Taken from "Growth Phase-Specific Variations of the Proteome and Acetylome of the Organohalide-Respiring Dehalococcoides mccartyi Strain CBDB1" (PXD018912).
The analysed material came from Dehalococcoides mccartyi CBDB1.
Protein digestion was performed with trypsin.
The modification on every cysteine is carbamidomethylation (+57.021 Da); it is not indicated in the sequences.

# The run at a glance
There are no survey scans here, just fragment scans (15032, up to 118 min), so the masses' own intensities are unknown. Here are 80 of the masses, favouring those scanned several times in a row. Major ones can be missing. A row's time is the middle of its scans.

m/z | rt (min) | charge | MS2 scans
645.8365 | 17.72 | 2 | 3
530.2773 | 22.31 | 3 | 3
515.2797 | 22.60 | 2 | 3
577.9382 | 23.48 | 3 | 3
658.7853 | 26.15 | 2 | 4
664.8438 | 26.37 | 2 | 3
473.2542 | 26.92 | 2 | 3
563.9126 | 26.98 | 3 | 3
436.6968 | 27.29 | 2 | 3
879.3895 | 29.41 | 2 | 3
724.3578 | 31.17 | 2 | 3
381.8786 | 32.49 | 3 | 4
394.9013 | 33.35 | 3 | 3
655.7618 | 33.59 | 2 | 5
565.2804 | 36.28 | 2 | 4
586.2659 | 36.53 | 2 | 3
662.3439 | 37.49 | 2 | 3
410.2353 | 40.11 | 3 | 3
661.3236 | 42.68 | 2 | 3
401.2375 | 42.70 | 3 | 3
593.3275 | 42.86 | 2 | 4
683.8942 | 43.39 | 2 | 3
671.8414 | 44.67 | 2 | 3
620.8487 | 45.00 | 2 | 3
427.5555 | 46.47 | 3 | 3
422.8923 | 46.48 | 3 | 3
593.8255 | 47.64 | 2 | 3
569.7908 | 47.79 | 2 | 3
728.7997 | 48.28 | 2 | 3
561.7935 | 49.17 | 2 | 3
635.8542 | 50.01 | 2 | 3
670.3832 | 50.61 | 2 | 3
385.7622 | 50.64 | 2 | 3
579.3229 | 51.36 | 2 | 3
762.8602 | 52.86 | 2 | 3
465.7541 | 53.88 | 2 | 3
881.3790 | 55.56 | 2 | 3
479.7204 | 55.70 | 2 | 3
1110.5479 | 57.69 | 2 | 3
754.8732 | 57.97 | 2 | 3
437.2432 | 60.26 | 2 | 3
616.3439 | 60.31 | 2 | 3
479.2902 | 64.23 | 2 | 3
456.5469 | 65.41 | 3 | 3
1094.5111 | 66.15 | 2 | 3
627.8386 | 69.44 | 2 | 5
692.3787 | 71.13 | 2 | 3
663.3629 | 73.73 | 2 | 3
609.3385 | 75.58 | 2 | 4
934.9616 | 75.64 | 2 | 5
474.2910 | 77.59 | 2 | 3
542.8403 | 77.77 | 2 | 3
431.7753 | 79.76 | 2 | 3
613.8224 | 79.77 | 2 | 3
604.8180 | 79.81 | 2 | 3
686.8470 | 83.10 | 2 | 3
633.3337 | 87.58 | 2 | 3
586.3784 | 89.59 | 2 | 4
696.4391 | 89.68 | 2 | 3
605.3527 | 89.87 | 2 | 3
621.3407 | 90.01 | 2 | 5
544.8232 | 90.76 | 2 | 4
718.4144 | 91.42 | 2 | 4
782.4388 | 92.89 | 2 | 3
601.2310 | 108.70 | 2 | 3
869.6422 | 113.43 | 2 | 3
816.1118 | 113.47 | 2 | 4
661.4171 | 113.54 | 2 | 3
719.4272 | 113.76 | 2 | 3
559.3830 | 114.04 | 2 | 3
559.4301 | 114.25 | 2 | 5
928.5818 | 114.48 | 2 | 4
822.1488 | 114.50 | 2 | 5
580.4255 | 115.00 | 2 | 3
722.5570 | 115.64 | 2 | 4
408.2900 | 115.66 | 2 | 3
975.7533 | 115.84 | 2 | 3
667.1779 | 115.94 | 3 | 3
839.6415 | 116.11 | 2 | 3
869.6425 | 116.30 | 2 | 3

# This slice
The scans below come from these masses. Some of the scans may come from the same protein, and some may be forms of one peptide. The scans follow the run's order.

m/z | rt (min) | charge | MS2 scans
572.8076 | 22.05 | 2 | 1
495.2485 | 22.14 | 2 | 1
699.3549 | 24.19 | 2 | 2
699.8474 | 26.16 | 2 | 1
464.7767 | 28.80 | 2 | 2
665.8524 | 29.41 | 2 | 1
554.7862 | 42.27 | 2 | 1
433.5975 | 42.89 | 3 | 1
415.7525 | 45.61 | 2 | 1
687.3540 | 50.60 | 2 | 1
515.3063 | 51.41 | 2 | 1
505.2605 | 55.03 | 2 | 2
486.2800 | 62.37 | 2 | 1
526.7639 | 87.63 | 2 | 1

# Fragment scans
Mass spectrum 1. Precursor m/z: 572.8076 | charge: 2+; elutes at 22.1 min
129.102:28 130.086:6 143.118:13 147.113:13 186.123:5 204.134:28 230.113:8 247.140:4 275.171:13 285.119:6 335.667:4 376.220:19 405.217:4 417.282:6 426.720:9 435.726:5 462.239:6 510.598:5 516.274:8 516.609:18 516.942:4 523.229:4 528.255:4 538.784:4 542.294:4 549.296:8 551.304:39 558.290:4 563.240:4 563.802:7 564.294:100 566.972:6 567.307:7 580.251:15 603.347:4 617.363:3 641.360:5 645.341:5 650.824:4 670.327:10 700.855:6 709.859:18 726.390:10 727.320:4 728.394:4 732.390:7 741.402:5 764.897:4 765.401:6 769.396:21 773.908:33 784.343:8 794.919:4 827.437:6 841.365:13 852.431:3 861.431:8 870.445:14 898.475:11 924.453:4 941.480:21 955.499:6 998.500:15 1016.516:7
Annotation:
| m/z | ion |
|---|---|
| 147.113 | y1 |
| 204.134 | y2 |
| 275.171 | y3 |
| 376.220 | y4 |
| 617.363 | y7 |
| 528.255 | b4 |
| 670.327 | b6 |
| 335.667 | b6++ |
| 769.396 | b7 |
| 870.445 | b8 |
| 435.726 | b8++ |
| 941.480 | b9 |
| 998.500 | b10 |
| 129.102 | y1-H2O |
| 130.086 | y1-NH3 |
| 186.123 | y2-H2O |
| 728.394 | y8-H2O |
| 852.431 | b8-H2O |
| 426.720 | b8-H2O++ |
| 924.453 | b9-NH3 |
| 462.239 | b9-H2O++ |
| 741.402 | a7 |
| 563.802 | precursor-H2O++ |
| 564.294 | precursor-NH3++ |
| 230.113 | int TAG |
Candidates, best first:
  [+43.0058]-RAQEAAVTAGK	55%

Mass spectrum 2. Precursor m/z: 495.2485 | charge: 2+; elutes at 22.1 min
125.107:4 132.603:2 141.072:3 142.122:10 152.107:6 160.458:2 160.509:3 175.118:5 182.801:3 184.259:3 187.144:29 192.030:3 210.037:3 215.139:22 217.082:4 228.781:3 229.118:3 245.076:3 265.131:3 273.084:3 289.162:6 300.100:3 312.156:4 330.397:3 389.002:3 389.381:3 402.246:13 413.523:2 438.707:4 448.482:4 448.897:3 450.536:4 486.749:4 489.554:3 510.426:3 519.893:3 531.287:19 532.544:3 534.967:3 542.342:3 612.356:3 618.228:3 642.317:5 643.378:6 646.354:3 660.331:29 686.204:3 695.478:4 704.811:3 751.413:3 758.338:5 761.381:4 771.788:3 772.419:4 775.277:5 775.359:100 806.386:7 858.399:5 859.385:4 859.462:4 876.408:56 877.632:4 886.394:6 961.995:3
Annotation:
| m/z | ion |
|---|---|
| 175.118 | y1 |
| 289.162 | y2 |
| 402.246 | y3 |
| 531.287 | y4 |
| 660.331 | y5 |
| 775.359 | y6 |
| 876.408 | y7 |
| 438.707 | y7++ |
| 215.139 | b2 |
| 642.317 | y5-H2O |
| 758.338 | y6-NH3 |
| 858.399 | y7-H2O |
| 859.385 | y7-NH3 |
| 312.156 | b3-H2O |
| 187.144 | a2 |
| 217.082 | int TD |
| 245.076 | int DE |
Candidates, best first:
  LTDEEINR	99%

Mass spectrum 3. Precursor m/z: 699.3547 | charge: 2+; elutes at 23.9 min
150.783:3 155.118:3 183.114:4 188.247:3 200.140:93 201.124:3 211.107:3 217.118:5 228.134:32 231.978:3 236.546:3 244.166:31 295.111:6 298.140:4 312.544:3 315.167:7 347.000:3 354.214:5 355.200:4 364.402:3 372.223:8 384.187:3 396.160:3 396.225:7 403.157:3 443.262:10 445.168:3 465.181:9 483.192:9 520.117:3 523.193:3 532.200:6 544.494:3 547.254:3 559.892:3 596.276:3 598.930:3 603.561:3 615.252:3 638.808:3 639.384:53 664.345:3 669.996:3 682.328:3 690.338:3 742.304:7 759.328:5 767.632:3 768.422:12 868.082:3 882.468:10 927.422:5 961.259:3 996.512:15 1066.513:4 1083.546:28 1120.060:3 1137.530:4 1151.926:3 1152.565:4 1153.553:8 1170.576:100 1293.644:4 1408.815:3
Annotation:
| m/z | ion |
|---|---|
| 244.166 | y2 |
| 372.223 | y3 |
| 443.262 | y4 |
| 639.384 | y6 |
| 768.422 | y7 |
| 882.468 | y8 |
| 996.512 | y9 |
| 1083.546 | y10 |
| 1170.576 | y11 |
| 228.134 | b2 |
| 315.167 | b3 |
| 759.328 | b7 |
| 354.214 | y3-H2O |
| 355.200 | y3-NH3 |
| 1066.513 | y10-NH3 |
| 1152.565 | y11-H2O |
| 1153.553 | y11-NH3 |
| 211.107 | b2-NH3 |
| 298.140 | b3-NH3 |
| 384.187 | b4-H2O |
| 742.304 | b7-NH3 |
| 200.140 | a2 |
| 183.114 | int IS-H2O |
| 201.124 | int IS |
| 396.225 | int PVAQ |
| 403.157 | int SSNN |
| 445.168 | int SNNE |
Candidates, best first:
  NISSNNEPVAQPK	99%

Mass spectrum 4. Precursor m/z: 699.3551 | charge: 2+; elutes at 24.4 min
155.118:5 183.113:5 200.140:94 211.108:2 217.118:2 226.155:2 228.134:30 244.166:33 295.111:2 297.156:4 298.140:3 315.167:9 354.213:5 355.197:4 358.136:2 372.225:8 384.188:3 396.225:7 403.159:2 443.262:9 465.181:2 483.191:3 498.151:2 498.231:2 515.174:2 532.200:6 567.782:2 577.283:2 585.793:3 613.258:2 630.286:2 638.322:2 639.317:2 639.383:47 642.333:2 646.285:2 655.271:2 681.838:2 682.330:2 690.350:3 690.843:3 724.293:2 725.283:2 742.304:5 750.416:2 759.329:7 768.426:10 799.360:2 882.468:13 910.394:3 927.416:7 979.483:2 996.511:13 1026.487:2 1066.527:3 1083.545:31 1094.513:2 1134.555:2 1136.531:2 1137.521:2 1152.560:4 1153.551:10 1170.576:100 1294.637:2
The same precursor as scan 3. The peaks in common include scan 3's y3, y4, y6, y7, y8, y9, y10 and y11.
Annotation:
| m/z | ion |
|---|---|
| 244.166 | y2 |
| 372.225 | y3 |
| 443.262 | y4 |
| 639.383 | y6 |
| 768.426 | y7 |
| 882.468 | y8 |
| 996.511 | y9 |
| 1083.545 | y10 |
| 1170.576 | y11 |
| 585.793 | y11++ |
| 642.333 | y12++ |
| 228.134 | b2 |
| 315.167 | b3 |
| 630.286 | b6 |
| 759.329 | b7 |
| 1026.487 | b10 |
| 226.155 | y2-H2O |
| 354.213 | y3-H2O |
| 355.197 | y3-NH3 |
| 750.416 | y7-H2O |
| 979.483 | y9-NH3 |
| 1066.527 | y10-NH3 |
| 1152.560 | y11-H2O |
| 1153.551 | y11-NH3 |
| 577.283 | y11-NH3++ |
| 211.108 | b2-NH3 |
| 297.156 | b3-H2O |
| 298.140 | b3-NH3 |
| 384.188 | b4-H2O |
| 498.231 | b5-H2O |
| 613.258 | b6-NH3 |
| 742.304 | b7-NH3 |
| 1136.531 | b11-H2O |
| 1137.521 | b11-NH3 |
| 200.140 | a2 |
| 690.350 | precursor-H2O++ |
| 690.843 | precursor-NH3++ |
| 358.136 | int NNE |
| 396.225 | int PVAQ |
| 403.159 | int SSNN |
Candidates, best first:
  NISSNNEPVAQPK	99%

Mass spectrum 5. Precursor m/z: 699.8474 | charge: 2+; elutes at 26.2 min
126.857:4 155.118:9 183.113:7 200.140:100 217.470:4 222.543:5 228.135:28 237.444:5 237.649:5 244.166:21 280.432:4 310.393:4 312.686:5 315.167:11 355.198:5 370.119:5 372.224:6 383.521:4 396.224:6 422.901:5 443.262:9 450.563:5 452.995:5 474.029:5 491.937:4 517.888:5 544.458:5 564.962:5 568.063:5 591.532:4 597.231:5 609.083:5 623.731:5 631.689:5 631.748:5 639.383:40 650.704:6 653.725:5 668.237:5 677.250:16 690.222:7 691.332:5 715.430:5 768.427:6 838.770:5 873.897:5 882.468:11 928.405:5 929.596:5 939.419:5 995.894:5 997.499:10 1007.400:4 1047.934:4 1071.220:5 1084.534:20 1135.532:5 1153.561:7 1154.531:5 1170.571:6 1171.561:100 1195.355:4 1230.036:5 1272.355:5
Against scan 4, the neutral mass is about 0.98 Da heavier. Recurring here: scan 4's b2, b3, y2, y3, y4, y6, y7 and y8. Moved by the same mass: scan 4's y9 to 997.499, y10 to 1084.534, y11 to 1171.561.
Annotation:
| m/z | ion |
|---|---|
| 244.166 | y2 |
| 372.224 | y3 |
| 443.262 | y4 |
| 639.383 | y6 |
| 768.427 | y7 |
| 882.468 | y8 |
| 997.499 | y9 |
| 1084.534 | y10 |
| 1171.561 | y11 |
| 228.135 | b2 |
| 315.167 | b3 |
| 355.198 | y3-NH3 |
| 1154.531 | y11-NH3 |
| 200.140 | a2 |
| 691.332 | precursor-NH3++ |
| 396.224 | int PVAQ |
Candidates, best first:
  NISSN[+0.9840]NEPVAQPK	95%
  NISSNN[+0.9840]EPVAQPK	5%
Localization is not certain.

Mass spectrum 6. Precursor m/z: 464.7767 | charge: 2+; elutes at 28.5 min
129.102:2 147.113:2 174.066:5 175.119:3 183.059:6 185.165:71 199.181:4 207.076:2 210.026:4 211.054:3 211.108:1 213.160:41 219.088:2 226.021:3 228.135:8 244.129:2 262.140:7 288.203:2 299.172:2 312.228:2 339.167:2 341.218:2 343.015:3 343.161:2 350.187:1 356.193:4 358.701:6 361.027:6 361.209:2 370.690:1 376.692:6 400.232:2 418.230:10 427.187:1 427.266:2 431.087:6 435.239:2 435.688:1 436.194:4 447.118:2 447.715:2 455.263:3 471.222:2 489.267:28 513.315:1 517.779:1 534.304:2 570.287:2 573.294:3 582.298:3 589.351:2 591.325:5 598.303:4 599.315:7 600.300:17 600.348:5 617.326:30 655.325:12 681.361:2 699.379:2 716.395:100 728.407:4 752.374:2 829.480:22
Annotation:
| m/z | ion |
|---|---|
| 147.113 | y1 |
| 262.140 | y2 |
| 361.209 | y3 |
| 418.230 | y4 |
| 489.267 | y5 |
| 617.326 | y6 |
| 716.395 | y7 |
| 358.701 | y7++ |
| 829.480 | y8 |
| 213.160 | b2 |
| 312.228 | b3 |
| 129.102 | y1-H2O |
| 244.129 | y2-H2O |
| 599.315 | y6-H2O |
| 600.300 | y6-NH3 |
| 350.187 | y7-NH3++ |
| 185.165 | a2 |
| 228.135 | int VQ |
| 299.172 | int VQA |
| 341.218 | int LVQ |
| 343.161 | int AGVD |
| 356.193 | int VQAG |
Candidates, best first:
  VLVQAGVDK	99%

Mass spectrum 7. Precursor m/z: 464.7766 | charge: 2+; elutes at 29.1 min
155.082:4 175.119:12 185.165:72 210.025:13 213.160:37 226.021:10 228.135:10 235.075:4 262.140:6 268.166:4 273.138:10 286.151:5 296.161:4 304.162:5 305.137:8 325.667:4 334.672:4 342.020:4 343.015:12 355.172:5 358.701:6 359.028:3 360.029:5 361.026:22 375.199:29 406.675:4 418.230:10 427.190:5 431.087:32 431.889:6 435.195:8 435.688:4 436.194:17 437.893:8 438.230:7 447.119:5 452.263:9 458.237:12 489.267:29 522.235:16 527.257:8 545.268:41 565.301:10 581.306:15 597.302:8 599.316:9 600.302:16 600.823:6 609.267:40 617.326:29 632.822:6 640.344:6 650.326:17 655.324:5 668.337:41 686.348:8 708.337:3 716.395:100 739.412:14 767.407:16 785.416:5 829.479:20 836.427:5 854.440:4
The same precursor as scan 6. Shared peaks include that scan's b2, y2, y4, y5, y6, y7, y7++ and y8.
Annotation:
| m/z | ion |
|---|---|
| 262.140 | y2 |
| 418.230 | y4 |
| 489.267 | y5 |
| 617.326 | y6 |
| 716.395 | y7 |
| 358.701 | y7++ |
| 829.479 | y8 |
| 213.160 | b2 |
| 599.316 | y6-H2O |
| 600.302 | y6-NH3 |
| 185.165 | a2 |
| 228.135 | int AGV |
Candidates, best first:
  VLVQAGVDK	99%
Probably co-isolated: EAIRESVSM[+15.9949]AER [z=3] - y1 175.119, y2 304.162, y3 375.199, y4 522.235, y5 609.267, b6 686.348, y6 708.337, b7 785.416

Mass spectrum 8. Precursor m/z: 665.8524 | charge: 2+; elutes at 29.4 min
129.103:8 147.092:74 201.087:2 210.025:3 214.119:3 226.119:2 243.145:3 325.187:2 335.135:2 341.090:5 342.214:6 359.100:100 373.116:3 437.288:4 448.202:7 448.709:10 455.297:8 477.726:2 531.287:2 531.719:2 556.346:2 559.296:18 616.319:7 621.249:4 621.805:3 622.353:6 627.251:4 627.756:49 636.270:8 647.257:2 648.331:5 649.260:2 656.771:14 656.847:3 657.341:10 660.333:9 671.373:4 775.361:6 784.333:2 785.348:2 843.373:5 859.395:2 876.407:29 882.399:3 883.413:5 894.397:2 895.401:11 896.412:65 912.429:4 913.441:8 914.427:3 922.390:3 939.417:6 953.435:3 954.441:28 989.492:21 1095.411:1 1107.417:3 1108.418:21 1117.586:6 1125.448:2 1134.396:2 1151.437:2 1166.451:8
Compared with scan 2, the neutral mass is about 341.21 Da heavier. The peaks in common include scan 2's y4, y5, y6 and y7. Shifted by that mass: that scan's b2 to 556.346 (b5 here).
Annotation:
| m/z | ion |
|---|---|
| 531.287 | y4 |
| 660.333 | y5 |
| 775.361 | y6 |
| 876.407 | y7 |
| 989.492 | y8 |
| 1117.586 | y9 |
| 559.296 | y9++ |
| 616.319 | y10++ |
| 214.119 | b2 |
| 342.214 | b3 |
| 455.297 | b4 |
| 556.346 | b5 |
| 671.373 | b6 |
| 325.187 | b3-NH3 |
| 437.288 | b4-H2O |
| 912.429 | b8-NH3 |
| 656.847 | precursor-H2O++ |
| 657.341 | precursor-NH3++ |
Candidates, best first:
  VNKLTDEEINR	99%

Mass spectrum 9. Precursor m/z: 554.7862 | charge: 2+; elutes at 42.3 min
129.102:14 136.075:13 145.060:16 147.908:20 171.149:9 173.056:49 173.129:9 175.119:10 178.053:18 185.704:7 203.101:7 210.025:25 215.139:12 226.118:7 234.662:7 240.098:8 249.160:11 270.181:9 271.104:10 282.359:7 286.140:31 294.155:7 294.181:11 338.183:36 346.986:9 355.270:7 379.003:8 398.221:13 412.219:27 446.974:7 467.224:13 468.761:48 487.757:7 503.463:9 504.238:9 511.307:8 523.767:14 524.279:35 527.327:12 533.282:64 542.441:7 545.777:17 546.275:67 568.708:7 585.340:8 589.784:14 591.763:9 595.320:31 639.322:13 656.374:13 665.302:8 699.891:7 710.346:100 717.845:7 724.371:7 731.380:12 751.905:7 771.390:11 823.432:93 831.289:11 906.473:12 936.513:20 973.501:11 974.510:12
Annotation:
| m/z | ion |
|---|---|
| 175.119 | y1 |
| 338.183 | y2 |
| 467.224 | y3 |
| 595.320 | y4 |
| 710.346 | y5 |
| 823.432 | y6 |
| 412.219 | y6++ |
| 936.513 | y7 |
| 468.761 | y7++ |
| 173.056 | b1 |
| 286.140 | b2 |
| 771.390 | b6 |
| 145.060 | a1 |
| 545.777 | precursor-H2O++ |
| 546.275 | precursor-NH3++ |
| 136.075 | immonium Y |
Candidates, best first:
  [+43.0058]-EIIDKEYR	90%

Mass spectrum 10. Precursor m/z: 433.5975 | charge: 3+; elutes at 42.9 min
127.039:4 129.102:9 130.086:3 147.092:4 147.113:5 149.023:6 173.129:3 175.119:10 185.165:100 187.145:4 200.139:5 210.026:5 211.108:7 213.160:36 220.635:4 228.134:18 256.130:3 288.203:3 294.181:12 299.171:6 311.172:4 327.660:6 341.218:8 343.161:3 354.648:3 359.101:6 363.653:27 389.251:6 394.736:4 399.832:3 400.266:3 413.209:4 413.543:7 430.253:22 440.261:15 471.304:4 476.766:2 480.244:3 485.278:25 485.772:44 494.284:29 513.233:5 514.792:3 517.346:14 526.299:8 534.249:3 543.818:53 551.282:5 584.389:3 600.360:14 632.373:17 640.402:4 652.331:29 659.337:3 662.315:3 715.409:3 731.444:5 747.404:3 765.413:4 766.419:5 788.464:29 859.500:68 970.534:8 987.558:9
Compared with scan 6, this peptide measures about 370.23 Da heavier. The peaks in common include that scan's b2. Moved by the same mass: scan 6's y1 to 517.346 (y4 here), y2 to 632.373 (y5 here), y3 to 731.444 (y6 here), y4 to 788.464 (y7 here), y5 to 859.500 (y8 here).
Annotation:
| m/z | ion |
|---|---|
| 175.119 | y1 |
| 288.203 | y2 |
| 389.251 | y3 |
| 517.346 | y4 |
| 632.373 | y5 |
| 731.444 | y6 |
| 788.464 | y7 |
| 394.736 | y7++ |
| 859.500 | y8 |
| 430.253 | y8++ |
| 987.558 | y9 |
| 494.284 | y9++ |
| 543.818 | y10++ |
| 600.360 | y11++ |
| 213.160 | b2 |
| 970.534 | y9-NH3 |
| 485.278 | y9-H2O++ |
| 485.772 | y9-NH3++ |
| 765.413 | b8-NH3 |
| 185.165 | a2 |
| 200.139 | int VQ-CO |
| 228.134 | int VQ |
| 299.171 | int VQA |
| 341.218 | int LVQ |
| 343.161 | int AGVD |
Candidates, best first:
  VLVQAGVDKTIR	99%

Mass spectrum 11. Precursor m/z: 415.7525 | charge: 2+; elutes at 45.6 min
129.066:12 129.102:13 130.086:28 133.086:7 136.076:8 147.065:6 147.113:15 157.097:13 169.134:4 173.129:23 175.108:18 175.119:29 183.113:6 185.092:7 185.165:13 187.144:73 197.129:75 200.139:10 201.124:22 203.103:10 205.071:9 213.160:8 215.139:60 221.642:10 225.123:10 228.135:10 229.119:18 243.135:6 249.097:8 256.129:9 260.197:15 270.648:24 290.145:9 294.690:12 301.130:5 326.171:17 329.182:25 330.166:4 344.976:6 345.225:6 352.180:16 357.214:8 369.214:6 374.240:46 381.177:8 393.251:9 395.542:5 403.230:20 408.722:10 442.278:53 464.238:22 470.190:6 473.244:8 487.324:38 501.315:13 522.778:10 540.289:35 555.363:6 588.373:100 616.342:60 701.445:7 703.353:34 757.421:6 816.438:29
Annotation:
| m/z | ion |
|---|---|
| 147.113 | y1 |
| 260.197 | y2 |
| 374.240 | y3 |
| 487.324 | y4 |
| 588.373 | y5 |
| 294.690 | y5++ |
| 243.135 | b2 |
| 129.102 | y1-H2O |
| 130.086 | y1-NH3 |
| 357.214 | y3-NH3 |
| 225.123 | b2-H2O |
| 326.171 | b3-H2O |
| 215.139 | a2 |
| 329.182 | int TLN |
Candidates, best first:
  EITLNIK	98%
Probably co-isolated: TTVELYHLDR [z=3] - y1 175.119, b2 203.103, y2 290.145, y3 403.230, y4 540.289, y5 703.353, y6 816.438

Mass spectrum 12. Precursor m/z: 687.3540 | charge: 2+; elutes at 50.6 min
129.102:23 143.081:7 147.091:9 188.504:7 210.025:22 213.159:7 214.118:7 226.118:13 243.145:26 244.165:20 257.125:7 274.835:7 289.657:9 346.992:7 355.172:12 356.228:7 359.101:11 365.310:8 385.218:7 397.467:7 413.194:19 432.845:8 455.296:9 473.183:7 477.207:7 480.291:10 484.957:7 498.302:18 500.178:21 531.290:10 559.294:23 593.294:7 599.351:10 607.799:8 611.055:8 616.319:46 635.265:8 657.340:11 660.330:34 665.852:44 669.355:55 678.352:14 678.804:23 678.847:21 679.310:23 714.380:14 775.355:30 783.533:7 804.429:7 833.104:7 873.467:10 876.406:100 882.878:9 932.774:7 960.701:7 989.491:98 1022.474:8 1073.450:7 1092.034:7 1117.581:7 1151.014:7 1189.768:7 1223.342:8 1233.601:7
Relative to scan 8, this peptide measures about 43.00 Da heavier. Shared peaks include that scan's y4, y5, y6, y7, y8, y9, y9++ and y10++. Shifted by that mass: that scan's b2 to 257.125, b3 to 385.218, b4 to 498.302, b5 to 599.351, b6 to 714.380.
Annotation:
| m/z | ion |
|---|---|
| 531.290 | y4 |
| 660.330 | y5 |
| 775.355 | y6 |
| 876.406 | y7 |
| 989.491 | y8 |
| 1117.581 | y9 |
| 559.294 | y9++ |
| 616.319 | y10++ |
| 143.081 | b1 |
| 257.125 | b2 |
| 385.218 | b3 |
| 498.302 | b4 |
| 599.351 | b5 |
| 714.380 | b6 |
| 607.799 | y10-NH3++ |
| 480.291 | b4-H2O |
| 678.352 | precursor-H2O++ |
| 678.847 | precursor-NH3++ |
| 243.145 | int NK |
| 356.228 | int NKL |
Candidates, best first:
  [+43.0058]-VNKLTDEEINR	85%

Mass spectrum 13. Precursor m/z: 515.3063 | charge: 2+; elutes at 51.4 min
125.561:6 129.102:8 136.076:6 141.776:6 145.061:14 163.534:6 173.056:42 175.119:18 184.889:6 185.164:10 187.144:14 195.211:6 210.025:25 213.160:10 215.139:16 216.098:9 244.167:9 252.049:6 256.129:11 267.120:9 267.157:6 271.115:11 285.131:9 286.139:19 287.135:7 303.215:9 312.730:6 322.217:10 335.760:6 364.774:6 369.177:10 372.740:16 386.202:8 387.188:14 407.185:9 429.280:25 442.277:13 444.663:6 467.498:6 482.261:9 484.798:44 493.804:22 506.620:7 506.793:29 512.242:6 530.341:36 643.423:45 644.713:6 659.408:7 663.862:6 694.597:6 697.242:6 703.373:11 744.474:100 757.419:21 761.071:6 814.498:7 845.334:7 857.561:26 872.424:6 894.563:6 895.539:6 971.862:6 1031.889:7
Annotation:
| m/z | ion |
|---|---|
| 175.119 | y1 |
| 303.215 | y2 |
| 530.341 | y4 |
| 643.423 | y5 |
| 322.217 | y5++ |
| 744.474 | y6 |
| 372.740 | y6++ |
| 857.561 | y7 |
| 429.280 | y7++ |
| 173.056 | b1 |
| 286.139 | b2 |
| 387.188 | b3 |
| 369.177 | b3-H2O |
| 482.261 | b4-H2O |
| 145.061 | a1 |
| 506.793 | precursor-NH3++ |
| 187.144 | int IT-CO |
| 215.139 | int IT |
Candidates, best first:
  [+43.0058]-EITLNIKR	90%

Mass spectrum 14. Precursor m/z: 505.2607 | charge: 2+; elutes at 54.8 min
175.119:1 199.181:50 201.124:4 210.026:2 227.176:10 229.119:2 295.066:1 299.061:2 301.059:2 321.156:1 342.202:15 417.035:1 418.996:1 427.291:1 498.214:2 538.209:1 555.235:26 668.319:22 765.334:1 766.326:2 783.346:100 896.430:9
Annotation:
| m/z | ion |
|---|---|
| 175.119 | y1 |
| 498.214 | y3 |
| 555.235 | y4 |
| 668.319 | y5 |
| 783.346 | y6 |
| 896.430 | y7 |
| 227.176 | b2 |
| 342.202 | b3 |
| 321.156 | y2-NH3 |
| 538.209 | y4-NH3 |
| 765.334 | y6-H2O |
| 766.326 | y6-NH3 |
| 199.181 | a2 |
| 201.124 | int ID-CO |
| 229.119 | int ID |
Candidates, best first:
  LIDIGCYR	99%

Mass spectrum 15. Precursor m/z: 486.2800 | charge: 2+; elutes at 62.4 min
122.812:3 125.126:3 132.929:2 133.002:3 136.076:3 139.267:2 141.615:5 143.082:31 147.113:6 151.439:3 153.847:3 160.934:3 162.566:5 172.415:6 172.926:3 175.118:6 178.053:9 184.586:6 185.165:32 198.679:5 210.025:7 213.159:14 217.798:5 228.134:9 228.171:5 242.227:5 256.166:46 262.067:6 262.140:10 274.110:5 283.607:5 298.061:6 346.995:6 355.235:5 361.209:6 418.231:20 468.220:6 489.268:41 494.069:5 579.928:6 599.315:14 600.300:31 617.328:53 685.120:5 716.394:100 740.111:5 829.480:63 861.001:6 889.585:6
Relative to scan 6, the neutral mass is about 43.01 Da heavier. Recurring here: that scan's y1, y2, y3, y4, y5, y6, y7 and y8. Shifted by that mass: that scan's b2 to 256.166, b3 to 355.235.
Annotation:
| m/z | ion |
|---|---|
| 147.113 | y1 |
| 262.140 | y2 |
| 361.209 | y3 |
| 418.231 | y4 |
| 489.268 | y5 |
| 617.328 | y6 |
| 716.394 | y7 |
| 829.480 | y8 |
| 143.082 | b1 |
| 256.166 | b2 |
| 355.235 | b3 |
| 599.315 | y6-H2O |
| 600.300 | y6-NH3 |
| 228.171 | a2 |
| 185.165 | int LV-CO |
| 213.159 | int LV |
| 228.134 | int VQ |
Candidates, best first:
  [+43.0058]-VLVQAGVDK	85%

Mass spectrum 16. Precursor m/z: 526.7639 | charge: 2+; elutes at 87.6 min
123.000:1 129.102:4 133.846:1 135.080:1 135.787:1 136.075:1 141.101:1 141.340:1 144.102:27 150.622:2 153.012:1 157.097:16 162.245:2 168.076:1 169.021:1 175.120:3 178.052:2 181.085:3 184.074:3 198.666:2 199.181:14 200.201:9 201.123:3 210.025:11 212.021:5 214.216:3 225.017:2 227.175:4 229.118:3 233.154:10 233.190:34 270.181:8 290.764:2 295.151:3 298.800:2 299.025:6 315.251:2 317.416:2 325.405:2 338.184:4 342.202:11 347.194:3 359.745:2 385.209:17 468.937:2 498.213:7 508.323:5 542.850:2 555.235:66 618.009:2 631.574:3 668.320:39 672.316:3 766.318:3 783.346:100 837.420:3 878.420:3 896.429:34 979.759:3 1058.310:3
Compared with scan 14, the neutral mass is about 43.01 Da heavier. The peaks in common include scan 14's y1, y3, y4, y5, y6 and y7. Moved by the same mass: scan 14's b2 to 270.181, b3 to 385.209.
Annotation:
| m/z | ion |
|---|---|
| 175.120 | y1 |
| 338.184 | y2 |
| 498.213 | y3 |
| 555.235 | y4 |
| 668.320 | y5 |
| 783.346 | y6 |
| 896.429 | y7 |
| 157.097 | b1 |
| 270.181 | b2 |
| 385.209 | b3 |
| 766.318 | y6-NH3 |
| 129.102 | a1 |
| 201.123 | int ID-CO |
| 229.118 | int ID |
| 342.202 | int IDI |
| 136.075 | immonium Y |
Candidates, best first:
  [+43.0058]-LIDIGCYR	90%

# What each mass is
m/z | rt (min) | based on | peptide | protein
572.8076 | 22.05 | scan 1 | [+43.0058]-RAQEAAVTAGK (uncertain) | cbdbA727, if the peptide is right
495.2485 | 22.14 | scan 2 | LTDEEINR | rpsM
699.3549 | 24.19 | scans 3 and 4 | NISSNNEPVAQPK | cbdbA727
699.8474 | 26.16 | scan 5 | NISSN[+0.9840]NEPVAQPK (site uncertain) | cbdbA727
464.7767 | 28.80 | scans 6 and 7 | VLVQAGVDK | rpsM
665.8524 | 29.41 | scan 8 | VNKLTDEEINR | rpsM
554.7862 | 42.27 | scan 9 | [+43.0058]-EIIDKEYR | rpsM
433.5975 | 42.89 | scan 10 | VLVQAGVDKTIR | rpsM
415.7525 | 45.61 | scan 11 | EITLNIK | rpsM
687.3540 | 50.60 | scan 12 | [+43.0058]-VNKLTDEEINR | rpsM
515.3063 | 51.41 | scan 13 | [+43.0058]-EITLNIKR | rpsM
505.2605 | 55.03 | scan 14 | LIDIGCYR | rpsM
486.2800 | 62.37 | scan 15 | [+43.0058]-VLVQAGVDK | rpsM
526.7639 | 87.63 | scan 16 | [+43.0058]-LIDIGCYR | rpsM

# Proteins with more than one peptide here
- Scans 2, 6, 7, 8, 9, 10, 11, 12, 13, 14, 15 and 16: 8 peptides of Small ribosomal subunit protein uS13 (rpsM, Q3ZZP9). These scans cover residues 33-55, 58-65 and 73-88 of its 129 residues.